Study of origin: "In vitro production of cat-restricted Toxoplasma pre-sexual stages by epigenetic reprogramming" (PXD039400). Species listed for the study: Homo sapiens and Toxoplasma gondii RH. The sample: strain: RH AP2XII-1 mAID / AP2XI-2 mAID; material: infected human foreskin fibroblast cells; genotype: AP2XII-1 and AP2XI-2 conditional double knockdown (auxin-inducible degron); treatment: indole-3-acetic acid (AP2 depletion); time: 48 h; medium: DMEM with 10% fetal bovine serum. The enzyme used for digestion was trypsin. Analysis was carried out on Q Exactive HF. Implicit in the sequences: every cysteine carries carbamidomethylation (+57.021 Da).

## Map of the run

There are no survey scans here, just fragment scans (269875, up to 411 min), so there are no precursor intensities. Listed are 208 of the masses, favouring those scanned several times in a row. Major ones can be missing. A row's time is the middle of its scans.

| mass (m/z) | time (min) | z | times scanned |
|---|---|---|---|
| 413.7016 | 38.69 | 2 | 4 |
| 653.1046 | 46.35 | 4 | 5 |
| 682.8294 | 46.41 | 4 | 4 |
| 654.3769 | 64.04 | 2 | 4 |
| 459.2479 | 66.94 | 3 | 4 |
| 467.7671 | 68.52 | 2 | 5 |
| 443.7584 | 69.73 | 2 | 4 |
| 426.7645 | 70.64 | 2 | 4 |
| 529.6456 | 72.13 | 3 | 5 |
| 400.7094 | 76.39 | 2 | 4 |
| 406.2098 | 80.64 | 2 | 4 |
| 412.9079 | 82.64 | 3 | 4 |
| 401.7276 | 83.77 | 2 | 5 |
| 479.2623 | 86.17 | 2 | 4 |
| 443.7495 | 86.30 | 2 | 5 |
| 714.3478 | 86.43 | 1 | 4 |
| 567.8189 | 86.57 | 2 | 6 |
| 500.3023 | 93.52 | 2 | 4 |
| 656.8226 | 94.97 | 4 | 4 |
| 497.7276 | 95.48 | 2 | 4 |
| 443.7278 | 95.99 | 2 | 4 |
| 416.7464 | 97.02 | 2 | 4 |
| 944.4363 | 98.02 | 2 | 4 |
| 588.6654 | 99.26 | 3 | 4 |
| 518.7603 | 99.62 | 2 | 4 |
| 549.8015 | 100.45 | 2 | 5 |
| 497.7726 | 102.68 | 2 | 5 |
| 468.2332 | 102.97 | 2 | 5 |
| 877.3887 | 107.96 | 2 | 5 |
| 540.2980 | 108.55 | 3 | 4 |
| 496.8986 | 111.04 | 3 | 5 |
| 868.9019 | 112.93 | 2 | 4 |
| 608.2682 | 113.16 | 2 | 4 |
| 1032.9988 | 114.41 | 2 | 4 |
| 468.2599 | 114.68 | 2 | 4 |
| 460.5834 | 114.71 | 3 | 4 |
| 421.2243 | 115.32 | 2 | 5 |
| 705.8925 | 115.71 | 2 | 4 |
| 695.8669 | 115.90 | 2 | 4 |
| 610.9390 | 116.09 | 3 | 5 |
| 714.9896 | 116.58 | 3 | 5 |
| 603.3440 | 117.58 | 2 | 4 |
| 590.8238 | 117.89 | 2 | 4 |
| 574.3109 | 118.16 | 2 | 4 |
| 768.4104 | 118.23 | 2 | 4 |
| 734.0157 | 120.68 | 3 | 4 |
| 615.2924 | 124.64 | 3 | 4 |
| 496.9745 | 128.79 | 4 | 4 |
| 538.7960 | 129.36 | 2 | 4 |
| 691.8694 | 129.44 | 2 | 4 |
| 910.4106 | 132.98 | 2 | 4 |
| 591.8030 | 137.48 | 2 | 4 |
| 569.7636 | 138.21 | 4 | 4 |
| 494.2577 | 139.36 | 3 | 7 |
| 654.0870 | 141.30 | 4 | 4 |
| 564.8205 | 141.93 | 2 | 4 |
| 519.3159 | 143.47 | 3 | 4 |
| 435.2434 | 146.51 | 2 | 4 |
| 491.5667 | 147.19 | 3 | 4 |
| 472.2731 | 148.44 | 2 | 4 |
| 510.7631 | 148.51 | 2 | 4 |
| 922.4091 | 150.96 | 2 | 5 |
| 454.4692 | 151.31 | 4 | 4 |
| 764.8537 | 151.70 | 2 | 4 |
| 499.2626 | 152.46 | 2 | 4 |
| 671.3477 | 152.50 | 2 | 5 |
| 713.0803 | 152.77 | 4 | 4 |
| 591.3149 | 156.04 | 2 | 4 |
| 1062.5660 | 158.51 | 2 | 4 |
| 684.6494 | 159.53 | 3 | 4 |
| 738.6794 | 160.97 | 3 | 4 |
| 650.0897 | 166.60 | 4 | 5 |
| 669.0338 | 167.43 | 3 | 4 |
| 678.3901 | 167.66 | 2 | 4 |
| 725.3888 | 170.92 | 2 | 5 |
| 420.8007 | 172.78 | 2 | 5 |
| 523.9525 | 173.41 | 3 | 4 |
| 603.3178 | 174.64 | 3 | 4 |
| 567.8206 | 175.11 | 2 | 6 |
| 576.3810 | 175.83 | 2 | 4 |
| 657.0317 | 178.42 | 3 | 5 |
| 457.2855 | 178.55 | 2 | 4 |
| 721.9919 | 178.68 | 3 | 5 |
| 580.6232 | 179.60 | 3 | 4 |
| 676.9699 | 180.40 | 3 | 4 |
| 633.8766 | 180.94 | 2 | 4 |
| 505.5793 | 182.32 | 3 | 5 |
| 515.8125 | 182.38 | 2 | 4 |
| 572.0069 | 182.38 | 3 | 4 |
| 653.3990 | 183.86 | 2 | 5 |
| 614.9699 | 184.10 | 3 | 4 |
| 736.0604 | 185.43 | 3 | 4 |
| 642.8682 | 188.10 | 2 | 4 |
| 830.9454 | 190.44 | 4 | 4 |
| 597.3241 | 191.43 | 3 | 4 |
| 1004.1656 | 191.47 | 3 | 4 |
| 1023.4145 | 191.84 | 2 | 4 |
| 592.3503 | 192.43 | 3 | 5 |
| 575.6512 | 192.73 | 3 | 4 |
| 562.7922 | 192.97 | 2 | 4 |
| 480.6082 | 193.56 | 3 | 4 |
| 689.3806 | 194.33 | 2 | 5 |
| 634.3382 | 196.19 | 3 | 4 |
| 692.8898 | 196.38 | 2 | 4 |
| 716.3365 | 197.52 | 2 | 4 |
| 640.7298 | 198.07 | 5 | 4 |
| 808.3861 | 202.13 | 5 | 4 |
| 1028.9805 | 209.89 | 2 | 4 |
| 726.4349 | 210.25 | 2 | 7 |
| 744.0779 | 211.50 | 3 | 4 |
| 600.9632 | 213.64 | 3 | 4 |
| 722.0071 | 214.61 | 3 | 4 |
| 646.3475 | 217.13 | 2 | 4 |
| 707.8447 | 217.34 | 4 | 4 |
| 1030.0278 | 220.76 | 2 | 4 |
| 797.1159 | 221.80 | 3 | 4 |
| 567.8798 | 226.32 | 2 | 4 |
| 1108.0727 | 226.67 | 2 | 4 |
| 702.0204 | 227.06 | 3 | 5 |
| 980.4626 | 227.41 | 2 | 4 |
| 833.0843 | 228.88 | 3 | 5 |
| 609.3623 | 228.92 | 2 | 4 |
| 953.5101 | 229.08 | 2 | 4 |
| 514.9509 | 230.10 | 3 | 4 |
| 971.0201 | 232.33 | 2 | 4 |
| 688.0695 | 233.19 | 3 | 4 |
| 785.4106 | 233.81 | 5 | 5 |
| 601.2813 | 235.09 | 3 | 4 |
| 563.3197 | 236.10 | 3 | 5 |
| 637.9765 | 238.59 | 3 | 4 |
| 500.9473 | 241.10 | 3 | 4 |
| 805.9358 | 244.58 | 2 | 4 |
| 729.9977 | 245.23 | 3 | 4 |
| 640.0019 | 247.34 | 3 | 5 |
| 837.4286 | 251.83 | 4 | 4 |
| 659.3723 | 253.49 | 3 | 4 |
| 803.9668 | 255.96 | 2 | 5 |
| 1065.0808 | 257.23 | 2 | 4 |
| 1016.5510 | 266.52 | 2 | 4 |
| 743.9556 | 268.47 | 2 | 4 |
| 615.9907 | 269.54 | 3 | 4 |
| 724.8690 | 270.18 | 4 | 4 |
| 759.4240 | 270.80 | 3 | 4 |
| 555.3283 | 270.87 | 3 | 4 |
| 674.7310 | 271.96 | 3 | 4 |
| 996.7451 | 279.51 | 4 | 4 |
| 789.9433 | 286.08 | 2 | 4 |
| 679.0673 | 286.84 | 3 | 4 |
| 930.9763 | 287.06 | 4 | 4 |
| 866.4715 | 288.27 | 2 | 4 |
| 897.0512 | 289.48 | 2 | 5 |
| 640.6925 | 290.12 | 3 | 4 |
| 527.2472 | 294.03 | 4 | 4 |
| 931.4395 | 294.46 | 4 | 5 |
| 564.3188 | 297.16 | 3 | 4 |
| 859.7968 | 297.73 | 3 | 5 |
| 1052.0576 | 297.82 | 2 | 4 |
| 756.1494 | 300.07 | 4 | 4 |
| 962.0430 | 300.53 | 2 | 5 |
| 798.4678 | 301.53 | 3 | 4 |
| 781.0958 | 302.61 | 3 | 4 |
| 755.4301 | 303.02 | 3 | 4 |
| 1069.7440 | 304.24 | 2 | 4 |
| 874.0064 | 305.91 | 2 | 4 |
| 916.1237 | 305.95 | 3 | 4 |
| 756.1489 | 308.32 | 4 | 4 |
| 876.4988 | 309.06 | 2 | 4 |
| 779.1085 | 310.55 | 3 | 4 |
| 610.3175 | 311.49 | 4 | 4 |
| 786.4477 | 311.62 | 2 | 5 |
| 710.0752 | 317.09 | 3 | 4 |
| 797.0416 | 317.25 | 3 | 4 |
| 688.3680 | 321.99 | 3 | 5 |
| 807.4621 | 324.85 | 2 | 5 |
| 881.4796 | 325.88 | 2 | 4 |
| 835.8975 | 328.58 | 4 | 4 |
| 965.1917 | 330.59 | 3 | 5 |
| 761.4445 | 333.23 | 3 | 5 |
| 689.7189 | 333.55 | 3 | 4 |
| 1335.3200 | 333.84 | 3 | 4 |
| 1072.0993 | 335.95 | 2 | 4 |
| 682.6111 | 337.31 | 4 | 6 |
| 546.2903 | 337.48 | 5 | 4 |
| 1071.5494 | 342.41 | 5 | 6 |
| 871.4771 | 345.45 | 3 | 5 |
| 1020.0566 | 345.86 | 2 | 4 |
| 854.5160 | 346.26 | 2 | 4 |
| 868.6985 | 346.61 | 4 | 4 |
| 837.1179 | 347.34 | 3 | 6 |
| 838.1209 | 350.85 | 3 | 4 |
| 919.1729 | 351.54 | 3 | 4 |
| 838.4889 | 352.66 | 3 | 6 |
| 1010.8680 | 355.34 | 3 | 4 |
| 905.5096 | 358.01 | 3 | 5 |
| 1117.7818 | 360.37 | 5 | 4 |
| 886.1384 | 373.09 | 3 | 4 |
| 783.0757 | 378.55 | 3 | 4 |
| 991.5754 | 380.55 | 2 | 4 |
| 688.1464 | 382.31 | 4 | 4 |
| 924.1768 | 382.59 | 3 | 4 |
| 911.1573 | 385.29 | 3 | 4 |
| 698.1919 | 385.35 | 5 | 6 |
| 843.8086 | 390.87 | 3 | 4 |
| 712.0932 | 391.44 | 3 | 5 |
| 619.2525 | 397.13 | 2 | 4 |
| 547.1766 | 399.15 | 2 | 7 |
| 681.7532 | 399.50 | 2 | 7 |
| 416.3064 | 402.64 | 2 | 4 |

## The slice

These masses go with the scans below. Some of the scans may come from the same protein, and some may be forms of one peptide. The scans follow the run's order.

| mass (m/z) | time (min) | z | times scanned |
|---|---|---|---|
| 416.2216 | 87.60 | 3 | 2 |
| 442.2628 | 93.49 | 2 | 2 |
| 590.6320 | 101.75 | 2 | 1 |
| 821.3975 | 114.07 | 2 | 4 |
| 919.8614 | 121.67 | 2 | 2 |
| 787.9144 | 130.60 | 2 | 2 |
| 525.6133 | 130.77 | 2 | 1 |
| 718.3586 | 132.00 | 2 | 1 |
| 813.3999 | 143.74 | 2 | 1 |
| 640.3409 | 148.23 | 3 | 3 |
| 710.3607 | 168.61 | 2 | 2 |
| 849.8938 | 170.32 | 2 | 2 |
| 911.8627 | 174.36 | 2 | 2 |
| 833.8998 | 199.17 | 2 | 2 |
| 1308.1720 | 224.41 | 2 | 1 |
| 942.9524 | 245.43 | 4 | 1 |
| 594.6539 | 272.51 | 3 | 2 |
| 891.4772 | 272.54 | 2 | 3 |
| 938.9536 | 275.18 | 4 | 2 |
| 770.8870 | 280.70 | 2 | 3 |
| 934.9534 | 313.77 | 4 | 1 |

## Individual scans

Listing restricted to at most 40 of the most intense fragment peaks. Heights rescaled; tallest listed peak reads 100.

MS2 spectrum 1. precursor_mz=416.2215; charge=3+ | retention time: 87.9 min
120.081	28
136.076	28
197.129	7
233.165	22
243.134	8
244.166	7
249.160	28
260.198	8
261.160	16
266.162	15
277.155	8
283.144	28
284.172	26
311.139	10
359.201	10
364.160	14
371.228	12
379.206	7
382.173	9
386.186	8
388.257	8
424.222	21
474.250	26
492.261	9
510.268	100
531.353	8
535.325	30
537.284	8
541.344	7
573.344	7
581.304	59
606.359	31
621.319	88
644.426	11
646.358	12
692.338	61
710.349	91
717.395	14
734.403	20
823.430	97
Best candidate: LFYLEAPEHK
P(correct): 0.99
From: Putative transmembrane protein (BN1205_025590, B6KJ93, Toxoplasma gondii)
Peak annotations:
| m/z | ion |
|---|---|
| 120.081 | imm F |
| 136.076 | imm Y |
| 233.165 | a2 |
| 243.134 | internal LE |
| 249.160 | internal YL-CO |
| 261.160 | b2 |
| 266.162 | y2-H2O |
| 277.155 | internal YL |
| 283.144 | internal FY-CO |
| 284.172 | y2 |
| 311.139 | internal FY |
| 364.160 | internal PEH |
| 424.222 | b3 |
| 492.261 | y4-H2O |
| 510.268 | y4 |
| 581.304 | y5 |
| 692.338 | y6-H2O |
| 710.349 | y6 |
| 823.430 | y7 |

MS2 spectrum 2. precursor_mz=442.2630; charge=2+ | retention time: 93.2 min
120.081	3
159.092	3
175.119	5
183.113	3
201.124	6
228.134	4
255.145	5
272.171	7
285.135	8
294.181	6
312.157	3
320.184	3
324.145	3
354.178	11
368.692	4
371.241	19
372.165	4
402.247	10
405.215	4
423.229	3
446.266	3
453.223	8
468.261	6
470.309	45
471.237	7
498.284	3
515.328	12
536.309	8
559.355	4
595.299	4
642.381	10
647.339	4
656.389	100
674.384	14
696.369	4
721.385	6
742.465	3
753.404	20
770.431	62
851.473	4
Best candidate: INWVVPR
P(correct): 0.99
From: Putative transmembrane protein (BN1205_025590, B6KJ93, Toxoplasma gondii)
Peak annotations:
| m/z | ion |
|---|---|
| 159.092 | imm W |
| 175.119 | y1 |
| 228.134 | b2 |
| 255.145 | y2-NH3 |
| 272.171 | y2 |
| 320.184 | y5-NH3^2 |
| 371.241 | y3 |
| 470.309 | y4 |
| 656.389 | y5 |
| 753.404 | y6-NH3 |
| 770.431 | y6 |

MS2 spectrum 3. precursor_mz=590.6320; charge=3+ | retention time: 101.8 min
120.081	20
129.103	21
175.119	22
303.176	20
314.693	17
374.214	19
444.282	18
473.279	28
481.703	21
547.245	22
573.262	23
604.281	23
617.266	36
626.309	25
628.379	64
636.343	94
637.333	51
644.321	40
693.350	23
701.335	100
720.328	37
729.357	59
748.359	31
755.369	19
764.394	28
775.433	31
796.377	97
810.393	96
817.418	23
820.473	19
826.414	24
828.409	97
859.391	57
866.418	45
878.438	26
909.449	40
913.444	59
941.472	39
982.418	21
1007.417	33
Best candidate: KLADDTPSLQPFM(+15.99)YK
P(correct): 0.90
From: Putative transmembrane protein (BN1205_025590, B6KJ93, Toxoplasma gondii)
Peak annotations:
| m/z | ion |
|---|---|
| 120.081 | imm F |
| 129.103 | y1-H2O |
| 604.281 | y4 |
| 626.309 | b6-H2O |
| 637.333 | y5-CH4SO |
| 644.321 | b6 |
| 701.335 | y5 |
| 720.328 | y12-H2O^2 |
| 810.393 | b8-H2O |
| 828.409 | b8 |
Another precursor seems to contribute: HYGSTALELCYVAAGR, 3+, precursor 589.96. Ions: y1 175.119, y3 303.176, y4 374.214, b6 617.266, y6 636.343, y7 796.377, b8 859.391

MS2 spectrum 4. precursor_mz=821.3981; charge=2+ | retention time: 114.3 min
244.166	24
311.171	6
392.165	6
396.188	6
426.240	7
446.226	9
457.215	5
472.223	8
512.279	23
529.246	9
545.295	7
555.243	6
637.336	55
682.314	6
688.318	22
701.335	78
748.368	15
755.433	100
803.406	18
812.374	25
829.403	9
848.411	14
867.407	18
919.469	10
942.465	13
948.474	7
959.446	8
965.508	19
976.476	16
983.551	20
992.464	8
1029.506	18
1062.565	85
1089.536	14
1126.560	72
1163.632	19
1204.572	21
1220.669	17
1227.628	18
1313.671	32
Best candidate: LADDTPSLQPFM(+15.99)YK
P(correct): 0.99
From: Putative transmembrane protein (BN1205_025590, B6KJ93, Toxoplasma gondii)
Peak annotations:
| m/z | ion |
|---|---|
| 392.165 | internal PFM(+15.99) |
| 457.215 | y3 |
| 637.336 | y5-CH4SO |
| 682.314 | b7-H2O |
| 701.335 | y5 |
| 812.374 | precursor-H2O^2 |
| 829.403 | y6 |
| 942.465 | y7 |
| 965.508 | y8-CH4SO |
| 1029.506 | y8 |
| 1062.565 | y9-CH4SO |
| 1126.560 | y9 |
| 1227.628 | y10 |

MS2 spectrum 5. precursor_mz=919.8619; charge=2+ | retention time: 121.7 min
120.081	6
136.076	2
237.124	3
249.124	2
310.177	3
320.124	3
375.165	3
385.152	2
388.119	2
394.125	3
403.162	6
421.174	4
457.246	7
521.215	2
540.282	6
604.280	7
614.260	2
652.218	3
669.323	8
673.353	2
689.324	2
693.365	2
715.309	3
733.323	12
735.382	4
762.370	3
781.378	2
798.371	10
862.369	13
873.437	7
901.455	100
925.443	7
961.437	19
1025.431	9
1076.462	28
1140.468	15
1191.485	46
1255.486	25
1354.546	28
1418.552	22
Best candidate: GDFTYDDYEEM(+15.99)FYK
P(correct): 0.99
From: Putative transmembrane protein (BN1205_025590, B6KJ93, Toxoplasma gondii)
Peak annotations:
| m/z | ion |
|---|---|
| 120.081 | imm F |
| 136.076 | imm Y |
| 310.177 | y2 |
| 320.124 | b3 |
| 394.125 | internal YDD |
| 403.162 | b4-H2O |
| 421.174 | b4 |
| 457.246 | y3 |
| 540.282 | y4-CH4SO |
| 604.280 | y4 |
| 669.323 | y5-CH4SO |
| 715.309 | y5-H2O |
| 733.323 | y5 |
| 798.371 | y6-CH4SO |
| 862.369 | y6 |
| 961.437 | y7-CH4SO |
| 1025.431 | y7 |
| 1076.462 | y8-CH4SO |
| 1140.468 | y8 |
| 1191.485 | y9-CH4SO |
| 1255.486 | y9 |
| 1354.546 | y10-CH4SO |
| 1418.552 | y10 |

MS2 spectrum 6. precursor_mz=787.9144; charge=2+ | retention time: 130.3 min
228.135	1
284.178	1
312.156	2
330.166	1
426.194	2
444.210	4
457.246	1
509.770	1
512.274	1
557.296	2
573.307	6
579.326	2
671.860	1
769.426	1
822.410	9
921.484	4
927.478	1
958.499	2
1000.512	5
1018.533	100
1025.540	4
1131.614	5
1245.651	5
Best candidate: DTLNIPVGGEGLYAR
P(correct): 0.90
From: Putative transmembrane protein (BN1205_025590, B6KJ93, Toxoplasma gondii)
Peak annotations:
| m/z | ion |
|---|---|
| 228.135 | internal LN |
| 312.156 | b3-H2O |
| 330.166 | b3 |
| 444.210 | b4 |
| 509.770 | y10^2 |
| 557.296 | b5 |
| 579.326 | y5 |
| 822.410 | y8 |
| 921.484 | y9 |
| 1018.533 | y10 |
| 1131.614 | y11 |
| 1245.651 | y12 |

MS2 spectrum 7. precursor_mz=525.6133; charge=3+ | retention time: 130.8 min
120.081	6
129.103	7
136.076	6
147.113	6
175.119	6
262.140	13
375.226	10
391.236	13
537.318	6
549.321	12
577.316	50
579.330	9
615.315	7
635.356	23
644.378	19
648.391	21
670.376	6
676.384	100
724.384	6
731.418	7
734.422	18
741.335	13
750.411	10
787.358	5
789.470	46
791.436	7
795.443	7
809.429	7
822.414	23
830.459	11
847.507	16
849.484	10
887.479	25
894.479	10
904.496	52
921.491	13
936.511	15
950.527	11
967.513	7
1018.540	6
The same neutral mass as scan 6, at another charge and at about the same time. Recurring here: scan 6's y5, y8, y9 and y10.
Best candidate: DTLNIPVGGEGLYAR
P(correct): 0.90
From: Putative transmembrane protein (BN1205_025590, B6KJ93, Toxoplasma gondii)
Peak annotations:
| m/z | ion |
|---|---|
| 136.076 | imm Y |
| 175.119 | y1 |
| 579.330 | y5 |
| 822.414 | y8 |
| 921.491 | y9 |
| 1018.540 | y10 |

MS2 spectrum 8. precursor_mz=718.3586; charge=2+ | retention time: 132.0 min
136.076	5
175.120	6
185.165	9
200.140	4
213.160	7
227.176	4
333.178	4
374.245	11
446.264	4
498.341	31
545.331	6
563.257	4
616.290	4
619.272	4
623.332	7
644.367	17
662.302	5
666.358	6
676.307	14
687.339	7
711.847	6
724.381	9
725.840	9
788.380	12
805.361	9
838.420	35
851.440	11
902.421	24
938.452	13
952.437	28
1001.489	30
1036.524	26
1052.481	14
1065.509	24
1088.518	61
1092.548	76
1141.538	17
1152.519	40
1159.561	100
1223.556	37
Best candidate: VLASYNTAM(+15.99)FFR
P(correct): 0.99
From: Putative transmembrane protein (BN1205_025590, B6KJ93, Toxoplasma gondii)
Peak annotations:
| m/z | ion |
|---|---|
| 136.076 | imm Y |
| 175.120 | y1 |
| 185.165 | a2 |
| 213.160 | b2 |
| 616.290 | y4 |
| 623.332 | y5-CH4SO |
| 724.381 | y6-CH4SO |
| 788.380 | y6 |
| 838.420 | y7-CH4SO |
| 902.421 | y7 |
| 1001.489 | y8-CH4SO |
| 1088.518 | y9-CH4SO |
| 1152.519 | y9 |
| 1159.561 | y10-CH4SO |
| 1223.556 | y10 |

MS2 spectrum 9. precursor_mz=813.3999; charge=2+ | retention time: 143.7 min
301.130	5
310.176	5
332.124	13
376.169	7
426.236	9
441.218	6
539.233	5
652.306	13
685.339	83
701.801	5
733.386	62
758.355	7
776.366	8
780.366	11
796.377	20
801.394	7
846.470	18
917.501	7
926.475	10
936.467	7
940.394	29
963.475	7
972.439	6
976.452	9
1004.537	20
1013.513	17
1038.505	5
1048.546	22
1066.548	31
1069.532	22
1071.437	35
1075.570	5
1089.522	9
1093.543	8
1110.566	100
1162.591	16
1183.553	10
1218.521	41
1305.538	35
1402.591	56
Against scan 4, the neutral mass is about 16.00 Da lighter. Moved by the same mass: that scan's y3 to 441.218, y5 to 685.339, y7 to 926.475, y8 to 1013.513, y9 to 1110.566.
Best candidate: LADDTPSLQPFMYK
P(correct): 0.99
From: Putative transmembrane protein (BN1205_025590, B6KJ93, Toxoplasma gondii)
Peak annotations:
| m/z | ion |
|---|---|
| 310.176 | y2 |
| 376.169 | internal PFM |
| 426.236 | internal PSLQ |
| 441.218 | y3 |
| 539.233 | internal PFMY |
| 685.339 | y5 |
| 796.377 | y6-NH3 |
| 926.475 | y7 |
| 1013.513 | y8 |
| 1038.505 | b10 |
| 1093.543 | y9-NH3 |
| 1110.566 | y9 |

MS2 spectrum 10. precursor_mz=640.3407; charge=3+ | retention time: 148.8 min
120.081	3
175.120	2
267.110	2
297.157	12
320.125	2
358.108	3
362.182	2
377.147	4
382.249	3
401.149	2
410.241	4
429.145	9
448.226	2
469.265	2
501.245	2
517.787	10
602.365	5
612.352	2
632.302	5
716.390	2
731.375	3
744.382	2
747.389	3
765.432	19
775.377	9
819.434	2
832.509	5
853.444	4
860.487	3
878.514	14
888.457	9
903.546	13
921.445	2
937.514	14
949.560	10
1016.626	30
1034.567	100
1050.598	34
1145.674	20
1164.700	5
Best candidate: DGFGVPAQIPPEVSQHIK
P(correct): 0.90
From: Putative transmembrane protein (BN1205_025590, B6KJ93, Toxoplasma gondii)
Peak annotations:
| m/z | ion |
|---|---|
| 120.081 | imm F |
| 297.157 | internal PAQ |
| 320.125 | b3 |
| 377.147 | b4 |
| 410.241 | internal PAQI |
| 469.265 | y8^2 |
| 517.787 | y9^2 |
| 612.352 | y5 |
| 937.514 | y8 |
| 1034.567 | y9 |
Another precursor seems to contribute: ILTALYVQSLR, 2+, precursor 638.89. Ions: y1 175.120, y5 602.365, y6 765.432, y7 878.514, y9 1050.598

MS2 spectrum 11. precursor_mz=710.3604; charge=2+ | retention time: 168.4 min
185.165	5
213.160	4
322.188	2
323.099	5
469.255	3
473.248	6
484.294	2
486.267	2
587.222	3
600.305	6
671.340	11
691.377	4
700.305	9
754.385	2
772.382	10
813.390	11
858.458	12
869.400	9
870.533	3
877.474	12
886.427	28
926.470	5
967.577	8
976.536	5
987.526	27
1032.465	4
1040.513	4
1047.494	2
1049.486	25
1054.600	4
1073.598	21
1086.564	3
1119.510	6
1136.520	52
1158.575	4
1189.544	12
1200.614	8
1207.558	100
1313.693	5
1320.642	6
Relative to scan 8, this peptide measures about 16.00 Da lighter. The peaks in common include that scan's b2. Shifted by that mass: that scan's y6 to 772.382, y7 to 886.427, y9 to 1136.520, y10 to 1207.558.
Best candidate: VLASYNTAMFFR
P(correct): 0.99
From: Putative transmembrane protein (BN1205_025590, B6KJ93, Toxoplasma gondii)
Peak annotations:
| m/z | ion |
|---|---|
| 185.165 | a2 |
| 213.160 | b2 |
| 322.188 | y2 |
| 469.255 | y3 |
| 671.340 | y5 |
| 772.382 | y6 |
| 869.400 | y7-NH3 |
| 886.427 | y7 |
| 1032.465 | y8-NH3 |
| 1049.486 | y8 |
| 1136.520 | y9 |
| 1189.544 | y10-H2O |
| 1207.558 | y10 |
| 1320.642 | y11 |
Another precursor seems to contribute: HGYDNLLLNVEWAKPSNR, 3+, precursor 709.37. Ions: y4 473.248, b5 587.222, b6 700.305, b7 813.390, y7 858.458, b8 926.470, b9 1040.513, y9 1086.564, y10 1200.614, y11 1313.693

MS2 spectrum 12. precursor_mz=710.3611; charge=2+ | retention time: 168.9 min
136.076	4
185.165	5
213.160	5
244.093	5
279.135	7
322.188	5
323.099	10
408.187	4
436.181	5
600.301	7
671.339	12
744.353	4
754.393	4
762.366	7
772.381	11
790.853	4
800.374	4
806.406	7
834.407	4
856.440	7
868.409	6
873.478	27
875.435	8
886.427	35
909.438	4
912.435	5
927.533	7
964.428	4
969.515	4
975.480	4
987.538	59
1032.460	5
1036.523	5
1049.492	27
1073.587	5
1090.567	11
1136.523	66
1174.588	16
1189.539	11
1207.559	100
The same precursor as scan 11 and at about the same time. The peaks in common include scan 11's b2, y2, y5, y6, y7, y8, y9 and y10.
Best candidate: VLASYNTAMFFR
P(correct): 0.99
From: Putative transmembrane protein (BN1205_025590, B6KJ93, Toxoplasma gondii)
Peak annotations:
| m/z | ion |
|---|---|
| 136.076 | imm Y |
| 185.165 | a2 |
| 213.160 | b2 |
| 322.188 | y2 |
| 436.181 | internal ASYN |
| 600.301 | y4 |
| 671.339 | y5 |
| 772.381 | y6 |
| 868.409 | y7-H2O |
| 886.427 | y7 |
| 1032.460 | y8-NH3 |
| 1049.492 | y8 |
| 1136.523 | y9 |
| 1189.539 | y10-H2O |
| 1207.559 | y10 |

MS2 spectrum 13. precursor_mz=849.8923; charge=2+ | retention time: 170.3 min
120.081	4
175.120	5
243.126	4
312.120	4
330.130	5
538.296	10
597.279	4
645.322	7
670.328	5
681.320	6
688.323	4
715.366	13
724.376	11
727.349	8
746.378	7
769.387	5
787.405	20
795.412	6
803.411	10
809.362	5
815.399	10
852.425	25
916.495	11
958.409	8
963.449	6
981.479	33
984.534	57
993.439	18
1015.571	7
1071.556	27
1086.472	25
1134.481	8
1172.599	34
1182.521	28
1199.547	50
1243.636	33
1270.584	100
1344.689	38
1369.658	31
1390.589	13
Best candidate: EAEVAW(+31.99)EGAWLSYR
P(correct): 0.90
From: Putative transmembrane protein (BN1205_025590, B6KJ93, Toxoplasma gondii)
Peak annotations:
| m/z | ion |
|---|---|
| 175.120 | y1 |
| 312.120 | b3-H2O |
| 330.130 | b3 |
| 538.296 | y4 |
| 724.376 | y5 |
| 795.412 | y6 |
| 852.425 | y7 |
| 981.479 | y8 |
| 1182.521 | y9-NH3 |
| 1199.547 | y9 |
| 1270.584 | y10 |
| 1369.658 | y11 |

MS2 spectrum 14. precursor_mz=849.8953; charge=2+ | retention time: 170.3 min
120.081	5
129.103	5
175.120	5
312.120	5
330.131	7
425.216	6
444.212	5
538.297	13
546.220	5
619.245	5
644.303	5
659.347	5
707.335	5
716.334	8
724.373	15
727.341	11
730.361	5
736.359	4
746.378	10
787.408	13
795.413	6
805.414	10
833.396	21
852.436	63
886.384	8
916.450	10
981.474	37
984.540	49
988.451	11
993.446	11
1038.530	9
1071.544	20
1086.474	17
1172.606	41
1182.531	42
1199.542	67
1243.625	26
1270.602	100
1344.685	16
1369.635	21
The same precursor as scan 13 and at about the same time. Recurring here: scan 13's y4, y5, y6, y7, y8, y9, y10 and y11.
Best candidate: EAEVAW(+31.99)EGAWLSYR
P(correct): 0.90
From: Putative transmembrane protein (BN1205_025590, B6KJ93, Toxoplasma gondii)
Peak annotations:
| m/z | ion |
|---|---|
| 175.120 | y1 |
| 312.120 | b3-H2O |
| 330.131 | b3 |
| 425.216 | y3 |
| 538.297 | y4 |
| 724.373 | y5 |
| 795.413 | y6 |
| 852.436 | y7 |
| 981.474 | y8 |
| 1182.531 | y9-NH3 |
| 1199.542 | y9 |
| 1270.602 | y10 |
| 1369.635 | y11 |

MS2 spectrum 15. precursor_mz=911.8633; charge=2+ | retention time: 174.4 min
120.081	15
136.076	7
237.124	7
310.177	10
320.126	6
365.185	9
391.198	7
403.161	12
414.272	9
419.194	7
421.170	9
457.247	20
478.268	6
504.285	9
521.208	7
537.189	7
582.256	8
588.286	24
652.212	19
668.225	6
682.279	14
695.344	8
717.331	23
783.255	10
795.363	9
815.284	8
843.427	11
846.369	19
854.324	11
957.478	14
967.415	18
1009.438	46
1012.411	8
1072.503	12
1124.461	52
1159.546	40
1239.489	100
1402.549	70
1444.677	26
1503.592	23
Against scan 5, the neutral mass is about 16.00 Da lighter. The peaks in common include scan 5's b3, b4, y2 and y3. Moved by the same mass: scan 5's y4 to 588.286, y5 to 717.331, y6 to 846.369, y7 to 1009.438, y8 to 1124.461.
Best candidate: GDFTYDDYEEMFYK
P(correct): 0.99
From: Putative transmembrane protein (BN1205_025590, B6KJ93, Toxoplasma gondii)
Peak annotations:
| m/z | ion |
|---|---|
| 120.081 | imm F |
| 136.076 | imm Y |
| 310.177 | y2 |
| 320.126 | b3 |
| 403.161 | b4-H2O |
| 421.170 | b4 |
| 457.247 | y3 |
| 588.286 | y4 |
| 717.331 | y5 |
| 846.369 | y6 |
| 1009.438 | y7 |
| 1124.461 | y8 |
| 1239.489 | y9 |
| 1402.549 | y10 |
| 1503.592 | y11 |

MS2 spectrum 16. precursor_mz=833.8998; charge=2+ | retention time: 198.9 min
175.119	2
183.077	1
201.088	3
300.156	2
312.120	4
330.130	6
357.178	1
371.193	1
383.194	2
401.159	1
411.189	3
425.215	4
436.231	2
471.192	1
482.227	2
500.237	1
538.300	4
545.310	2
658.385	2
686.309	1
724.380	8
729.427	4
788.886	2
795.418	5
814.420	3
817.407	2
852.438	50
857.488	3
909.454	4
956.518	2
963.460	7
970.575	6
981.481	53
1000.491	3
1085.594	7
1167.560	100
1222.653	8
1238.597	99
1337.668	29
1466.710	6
Against scan 13, the neutral mass is about 31.98 Da lighter. Shared peaks include that scan's b3, y1, y4, y5, y6, y7 and y8. Shifted by that mass: scan 13's y9 to 1167.560, y10 to 1238.597, y11 to 1337.668.
Best candidate: EAEVAWEGAWLSYR
P(correct): 0.99
From: Putative transmembrane protein (BN1205_025590, B6KJ93, Toxoplasma gondii)
Peak annotations:
| m/z | ion |
|---|---|
| 175.119 | y1 |
| 183.077 | b2-H2O |
| 201.088 | b2 |
| 300.156 | internal AEV |
| 312.120 | b3-H2O |
| 330.130 | b3 |
| 371.193 | internal AEVA |
| 411.189 | b4-H2O |
| 425.215 | y3 |
| 482.227 | b5-H2O |
| 500.237 | b5 |
| 538.300 | y4 |
| 724.380 | y5 |
| 795.418 | y6 |
| 852.438 | y7 |
| 981.481 | y8 |
| 1167.560 | y9 |
| 1238.597 | y10 |
| 1337.668 | y11 |
| 1466.710 | y12 |
Another precursor seems to contribute: NELM(+15.99)YQLEQDHDLQAILQER, 3+, precursor 834.74. Ions: b3 357.178, y5 658.385, y6 729.427, y7 857.488, y8 970.575, y9 1085.594, y10 1222.653

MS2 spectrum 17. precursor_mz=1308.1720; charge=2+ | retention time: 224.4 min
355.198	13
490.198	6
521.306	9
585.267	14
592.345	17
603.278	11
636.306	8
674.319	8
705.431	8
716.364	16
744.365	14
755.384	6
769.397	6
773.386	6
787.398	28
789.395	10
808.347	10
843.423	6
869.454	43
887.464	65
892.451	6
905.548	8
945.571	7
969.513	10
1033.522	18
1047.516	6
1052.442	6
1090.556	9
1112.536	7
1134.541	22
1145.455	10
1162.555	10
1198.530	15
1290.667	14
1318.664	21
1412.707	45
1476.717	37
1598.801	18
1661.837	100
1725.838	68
Best candidate: none found

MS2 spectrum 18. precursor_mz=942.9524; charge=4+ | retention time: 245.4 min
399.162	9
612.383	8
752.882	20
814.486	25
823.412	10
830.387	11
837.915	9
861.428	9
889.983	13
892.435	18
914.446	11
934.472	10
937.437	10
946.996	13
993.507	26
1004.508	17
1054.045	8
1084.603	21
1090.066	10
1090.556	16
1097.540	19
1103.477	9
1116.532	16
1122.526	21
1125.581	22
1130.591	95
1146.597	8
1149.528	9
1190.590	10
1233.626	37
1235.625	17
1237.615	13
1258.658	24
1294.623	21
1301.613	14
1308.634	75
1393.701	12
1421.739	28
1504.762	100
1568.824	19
Best candidate: GSGAGSPM(+15.99)LFVM(+15.99)QWDRPTWQPVWEDEHQVIPR
P(correct): 0.60
From: Putative transmembrane protein (BN1205_025590, B6KJ93, Toxoplasma gondii), if the peptide is right
Peak annotations:
| m/z | ion |
|---|---|
| 399.162 | b6-H2O |
| 612.383 | y5 |
| 752.882 | y12^2 |
| 993.507 | y8 |
| 1149.528 | b12-H2O |
| 1237.615 | y19^2 |
| 1301.613 | y20^2 |
| 1308.634 | y10 |
| 1504.762 | y12 |

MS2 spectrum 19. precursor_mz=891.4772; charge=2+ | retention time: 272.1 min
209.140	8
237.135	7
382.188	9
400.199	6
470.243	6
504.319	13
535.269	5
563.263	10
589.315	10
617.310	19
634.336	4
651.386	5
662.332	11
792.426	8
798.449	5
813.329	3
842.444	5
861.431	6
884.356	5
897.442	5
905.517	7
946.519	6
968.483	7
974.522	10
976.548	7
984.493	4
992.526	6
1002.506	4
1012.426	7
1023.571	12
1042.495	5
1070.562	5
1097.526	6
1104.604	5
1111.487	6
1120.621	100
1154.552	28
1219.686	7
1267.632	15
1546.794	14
Best candidate: HVYYVPPQFFPFLK
P(correct): 0.99
From: Putative transmembrane protein (BN1205_025590, B6KJ93, Toxoplasma gondii)
Peak annotations:
| m/z | ion |
|---|---|
| 209.140 | a2 |
| 237.135 | b2 |
| 382.188 | b3-H2O |
| 400.199 | b3 |
| 470.243 | internal PPQF |
| 504.319 | y4 |
| 535.269 | a4 |
| 563.263 | b4 |
| 617.310 | internal PPQFF |
| 634.336 | a5 |
| 651.386 | y5 |
| 662.332 | b5 |
| 798.449 | y6 |
| 984.493 | b8 |
| 1023.571 | y8 |
| 1120.621 | y9 |
| 1219.686 | y10 |

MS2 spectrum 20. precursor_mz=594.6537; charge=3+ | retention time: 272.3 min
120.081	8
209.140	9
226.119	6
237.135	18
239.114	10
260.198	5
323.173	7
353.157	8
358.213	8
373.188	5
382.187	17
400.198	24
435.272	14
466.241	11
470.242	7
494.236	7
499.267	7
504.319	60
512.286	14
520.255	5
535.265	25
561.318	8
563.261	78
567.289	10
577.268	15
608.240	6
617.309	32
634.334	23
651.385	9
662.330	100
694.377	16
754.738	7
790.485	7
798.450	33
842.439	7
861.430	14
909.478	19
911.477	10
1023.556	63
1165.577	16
The same neutral mass as scan 19, in a different charge state and at about the same time. Recurring here: that scan's b2, b3, b4, b5, y4, y5, y6 and y8.
Best candidate: HVYYVPPQFFPFLK
P(correct): 0.99
From: Putative transmembrane protein (BN1205_025590, B6KJ93, Toxoplasma gondii)
Peak annotations:
| m/z | ion |
|---|---|
| 120.081 | imm F |
| 209.140 | a2 |
| 226.119 | internal PQ |
| 237.135 | b2 |
| 260.198 | y2 |
| 323.173 | internal PPQ |
| 358.213 | internal PFL |
| 373.188 | internal PQF |
| 382.187 | b3-H2O |
| 400.198 | b3 |
| 470.242 | internal PPQF |
| 504.319 | y4 |
| 512.286 | y8^2 |
| 520.255 | internal PQFF |
| 535.265 | a4 |
| 563.261 | b4 |
| 617.309 | internal PPQFF |
| 634.334 | a5 |
| 651.385 | y5 |
| 662.330 | b5 |
| 798.450 | y6 |
| 909.478 | y7-NH3 |
| 1023.556 | y8 |

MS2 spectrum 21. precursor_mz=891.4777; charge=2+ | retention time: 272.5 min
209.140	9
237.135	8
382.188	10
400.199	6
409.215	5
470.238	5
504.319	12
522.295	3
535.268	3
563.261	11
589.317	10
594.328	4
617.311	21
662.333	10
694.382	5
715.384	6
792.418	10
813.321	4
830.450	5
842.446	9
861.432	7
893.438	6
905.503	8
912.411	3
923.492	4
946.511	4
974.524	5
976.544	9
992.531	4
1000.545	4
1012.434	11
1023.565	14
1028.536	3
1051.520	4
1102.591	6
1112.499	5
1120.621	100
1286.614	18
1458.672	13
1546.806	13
Same precursor as scan 19 and at about the same time. Shared peaks include scan 19's b2, b3, b4, b5, y4, y8 and y9.
Best candidate: HVYYVPPQFFPFLK
P(correct): 0.90
From: Putative transmembrane protein (BN1205_025590, B6KJ93, Toxoplasma gondii)
Peak annotations:
| m/z | ion |
|---|---|
| 209.140 | a2 |
| 237.135 | b2 |
| 382.188 | b3-H2O |
| 400.199 | b3 |
| 470.238 | internal PPQF |
| 504.319 | y4 |
| 535.268 | a4 |
| 563.261 | b4 |
| 617.311 | internal PPQFF |
| 662.333 | b5 |
| 1023.565 | y8 |
| 1120.621 | y9 |

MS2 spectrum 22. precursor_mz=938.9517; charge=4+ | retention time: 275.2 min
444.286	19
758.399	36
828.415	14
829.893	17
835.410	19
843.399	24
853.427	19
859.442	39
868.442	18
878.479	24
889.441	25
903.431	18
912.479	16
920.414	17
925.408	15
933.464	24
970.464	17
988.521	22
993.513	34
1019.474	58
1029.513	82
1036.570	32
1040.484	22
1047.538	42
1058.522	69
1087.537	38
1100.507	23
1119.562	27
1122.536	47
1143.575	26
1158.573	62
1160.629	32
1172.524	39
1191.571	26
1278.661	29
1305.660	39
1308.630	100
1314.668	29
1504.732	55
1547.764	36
Best candidate: GSGAGSPMLFVM(+15.99)QWDRPTWQPVWEDEHQVIPR
P(correct): 0.30
Could also be: GSGAGSPM(+15.99)LFVMQWDRPTWQPVWEDEHQVIPR, probability 0.25
From: Putative transmembrane protein (BN1205_025590, B6KJ93, Toxoplasma gondii), if the peptide is right
Peak annotations, taking the likeliest candidate:
| m/z | ion |
|---|---|
| 878.479 | y7 |
| 993.513 | y8 |
| 1122.536 | y9 |
| 1308.630 | y10 |
| 1504.732 | y12 |

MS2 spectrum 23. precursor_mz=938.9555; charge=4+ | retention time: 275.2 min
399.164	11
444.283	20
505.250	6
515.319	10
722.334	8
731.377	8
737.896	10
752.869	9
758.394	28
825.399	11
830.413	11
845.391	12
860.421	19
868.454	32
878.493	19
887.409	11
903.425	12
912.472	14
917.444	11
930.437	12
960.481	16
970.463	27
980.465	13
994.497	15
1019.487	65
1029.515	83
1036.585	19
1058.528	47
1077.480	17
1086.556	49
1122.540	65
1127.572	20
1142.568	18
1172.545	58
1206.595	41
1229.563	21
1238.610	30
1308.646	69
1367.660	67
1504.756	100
Best candidate: GSGAGSPMLFVM(+15.99)QWDRPTWQPVWEDEHQVIPR
P(correct): 0.50
Could also be: GSGAGSPM(+15.99)LFVMQWDRPTWQPVWEDEHQVIPR, probability 0.05
From: Putative transmembrane protein (BN1205_025590, B6KJ93, Toxoplasma gondii), if the peptide is right
Peak annotations, taking the likeliest candidate:
| m/z | ion |
|---|---|
| 399.164 | b6-H2O |
| 752.869 | y12^2 |
| 825.399 | y19^3 |
| 878.493 | y7 |
| 887.409 | b10-H2O |
| 960.481 | y15^2 |
| 1122.540 | y9 |
| 1308.646 | y10 |
| 1504.756 | y12 |

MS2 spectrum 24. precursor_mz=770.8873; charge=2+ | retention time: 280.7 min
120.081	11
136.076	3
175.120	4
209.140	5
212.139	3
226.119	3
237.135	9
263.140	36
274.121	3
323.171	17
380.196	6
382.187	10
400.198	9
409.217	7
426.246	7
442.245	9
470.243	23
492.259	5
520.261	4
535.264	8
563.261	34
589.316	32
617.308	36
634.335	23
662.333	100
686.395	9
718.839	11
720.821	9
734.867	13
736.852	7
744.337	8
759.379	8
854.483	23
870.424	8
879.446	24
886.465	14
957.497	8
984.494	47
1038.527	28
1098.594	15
Relative to scan 20, the neutral mass is about 241.18 Da lighter. Shared peaks include that scan's b2, b3, b4 and b5. Shifted by that mass: scan 20's y4 to 263.140 (y2 here).
Best candidate: HVYYVPPQFFPF
P(correct): 0.99
From: Putative transmembrane protein (BN1205_025590, B6KJ93, Toxoplasma gondii)
Peak annotations:
| m/z | ion |
|---|---|
| 120.081 | imm F |
| 136.076 | imm Y |
| 209.140 | a2 |
| 226.119 | internal PQ |
| 237.135 | b2 |
| 263.140 | y2 |
| 323.171 | internal PPQ |
| 380.196 | b6^2 |
| 382.187 | b3-H2O |
| 400.198 | b3 |
| 470.243 | internal PPQF |
| 535.264 | a4 |
| 563.261 | b4 |
| 617.308 | internal PPQFF |
| 634.335 | a5 |
| 662.333 | b5 |
| 759.379 | b6 |
| 879.446 | y7 |
| 984.494 | b8 |

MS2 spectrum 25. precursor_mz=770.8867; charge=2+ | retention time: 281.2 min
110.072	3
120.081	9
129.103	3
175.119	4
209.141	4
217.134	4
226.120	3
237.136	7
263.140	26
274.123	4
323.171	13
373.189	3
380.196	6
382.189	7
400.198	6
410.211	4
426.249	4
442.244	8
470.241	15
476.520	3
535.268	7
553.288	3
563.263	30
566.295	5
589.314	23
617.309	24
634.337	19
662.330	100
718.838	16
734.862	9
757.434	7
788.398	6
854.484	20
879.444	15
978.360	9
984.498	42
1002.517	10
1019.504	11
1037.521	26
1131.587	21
Same precursor as scan 24. Recurring here: that scan's b2, b3, b4, b5, b6^2, b8, y2 and y7.
Best candidate: HVYYVPPQFFPF
P(correct): 0.99
From: Putative transmembrane protein (BN1205_025590, B6KJ93, Toxoplasma gondii)
Peak annotations:
| m/z | ion |
|---|---|
| 110.072 | imm H |
| 120.081 | imm F |
| 209.141 | a2 |
| 226.120 | internal PQ |
| 237.136 | b2 |
| 263.140 | y2 |
| 323.171 | internal PPQ |
| 373.189 | internal PQF |
| 380.196 | b6^2 |
| 382.189 | b3-H2O |
| 400.198 | b3 |
| 410.211 | y3 |
| 470.241 | internal PPQF |
| 535.268 | a4 |
| 563.263 | b4 |
| 617.309 | internal PPQFF |
| 634.337 | a5 |
| 662.330 | b5 |
| 879.444 | y7 |
| 984.498 | b8 |

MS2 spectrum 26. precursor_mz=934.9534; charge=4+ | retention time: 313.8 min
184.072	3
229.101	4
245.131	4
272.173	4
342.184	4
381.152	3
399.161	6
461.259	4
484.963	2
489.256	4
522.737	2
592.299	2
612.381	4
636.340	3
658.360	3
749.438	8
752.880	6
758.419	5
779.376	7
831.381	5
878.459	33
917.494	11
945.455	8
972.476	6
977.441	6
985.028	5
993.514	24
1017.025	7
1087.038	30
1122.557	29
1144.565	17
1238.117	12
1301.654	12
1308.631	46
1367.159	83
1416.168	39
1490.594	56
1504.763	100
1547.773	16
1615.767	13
Best candidate: GSGAGSPMLFVMQWDRPTWQPVWEDEHQVIPR
P(correct): 0.90
From: Putative transmembrane protein (BN1205_025590, B6KJ93, Toxoplasma gondii)
Peak annotations:
| m/z | ion |
|---|---|
| 184.072 | b3-H2O |
| 229.101 | internal PM |
| 245.131 | internal ML |
| 272.173 | y2 |
| 342.184 | internal PML |
| 399.161 | b6-H2O |
| 489.256 | internal PMLF |
| 612.381 | y5 |
| 749.438 | y6 |
| 752.880 | y12^2 |
| 993.514 | y8 |
| 1087.038 | y17^2 |
| 1122.557 | y9 |
| 1144.565 | y18^2 |
| 1301.654 | y20^2 |
| 1308.631 | y10 |
| 1367.159 | y21^2 |
| 1504.763 | y12 |
| 1615.767 | y13-NH3 |

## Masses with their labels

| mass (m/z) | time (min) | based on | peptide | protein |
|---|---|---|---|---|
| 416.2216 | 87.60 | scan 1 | LFYLEAPEHK | Putative transmembrane protein (B6KJ93) |
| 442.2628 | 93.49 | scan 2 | INWVVPR | Putative transmembrane protein (B6KJ93) |
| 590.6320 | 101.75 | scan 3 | KLADDTPSLQPFM(+15.99)YK | Putative transmembrane protein (B6KJ93) |
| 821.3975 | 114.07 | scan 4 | LADDTPSLQPFM(+15.99)YK | Putative transmembrane protein (B6KJ93) |
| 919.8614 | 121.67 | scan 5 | GDFTYDDYEEM(+15.99)FYK | Putative transmembrane protein (B6KJ93) |
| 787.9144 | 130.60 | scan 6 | DTLNIPVGGEGLYAR | Putative transmembrane protein (B6KJ93) |
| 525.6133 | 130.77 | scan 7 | DTLNIPVGGEGLYAR | Putative transmembrane protein (B6KJ93) |
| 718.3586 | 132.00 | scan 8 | VLASYNTAM(+15.99)FFR | Putative transmembrane protein (B6KJ93) |
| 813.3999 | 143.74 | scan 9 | LADDTPSLQPFMYK | Putative transmembrane protein (B6KJ93) |
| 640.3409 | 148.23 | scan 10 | DGFGVPAQIPPEVSQHIK | Putative transmembrane protein (B6KJ93) |
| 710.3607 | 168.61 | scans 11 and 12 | VLASYNTAMFFR | Putative transmembrane protein (B6KJ93) |
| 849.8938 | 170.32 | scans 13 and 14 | EAEVAW(+31.99)EGAWLSYR | Putative transmembrane protein (B6KJ93) |
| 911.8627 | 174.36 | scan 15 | GDFTYDDYEEMFYK | Putative transmembrane protein (B6KJ93) |
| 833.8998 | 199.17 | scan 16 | EAEVAWEGAWLSYR | Putative transmembrane protein (B6KJ93) |
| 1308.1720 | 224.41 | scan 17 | unlabelled | - |
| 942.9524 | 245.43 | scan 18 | GSGAGSPM(+15.99)LFVM(+15.99)QWDRPTWQPVWEDEHQVIPR (uncertain) | Putative transmembrane protein (B6KJ93), if the peptide is right |
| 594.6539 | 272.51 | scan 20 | HVYYVPPQFFPFLK | Putative transmembrane protein (B6KJ93) |
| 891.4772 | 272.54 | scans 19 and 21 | HVYYVPPQFFPFLK | Putative transmembrane protein (B6KJ93) |
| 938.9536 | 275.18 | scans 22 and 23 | GSGAGSPMLFVM(+15.99)QWDRPTWQPVWEDEHQVIPR (uncertain) | Putative transmembrane protein (B6KJ93), if the peptide is right |
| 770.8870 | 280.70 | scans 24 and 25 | HVYYVPPQFFPF | Putative transmembrane protein (B6KJ93) |
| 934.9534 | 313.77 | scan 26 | GSGAGSPMLFVMQWDRPTWQPVWEDEHQVIPR | Putative transmembrane protein (B6KJ93) |

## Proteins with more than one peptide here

- Scans 1, 2, 3, 4, 5, 6, 7, 8, 9, 10, 11, 12, 13, 14, 15, 16, 19, 20, 21, 24, 25 and 26: 12 peptides of Putative transmembrane protein (BN1205_025590, B6KJ93, Toxoplasma gondii). These scans cover residues 96-189, 193-206, 231-244, 247-258 and 287-303 of its 307 residues. Scans 18, 22 and 23 may belong here too.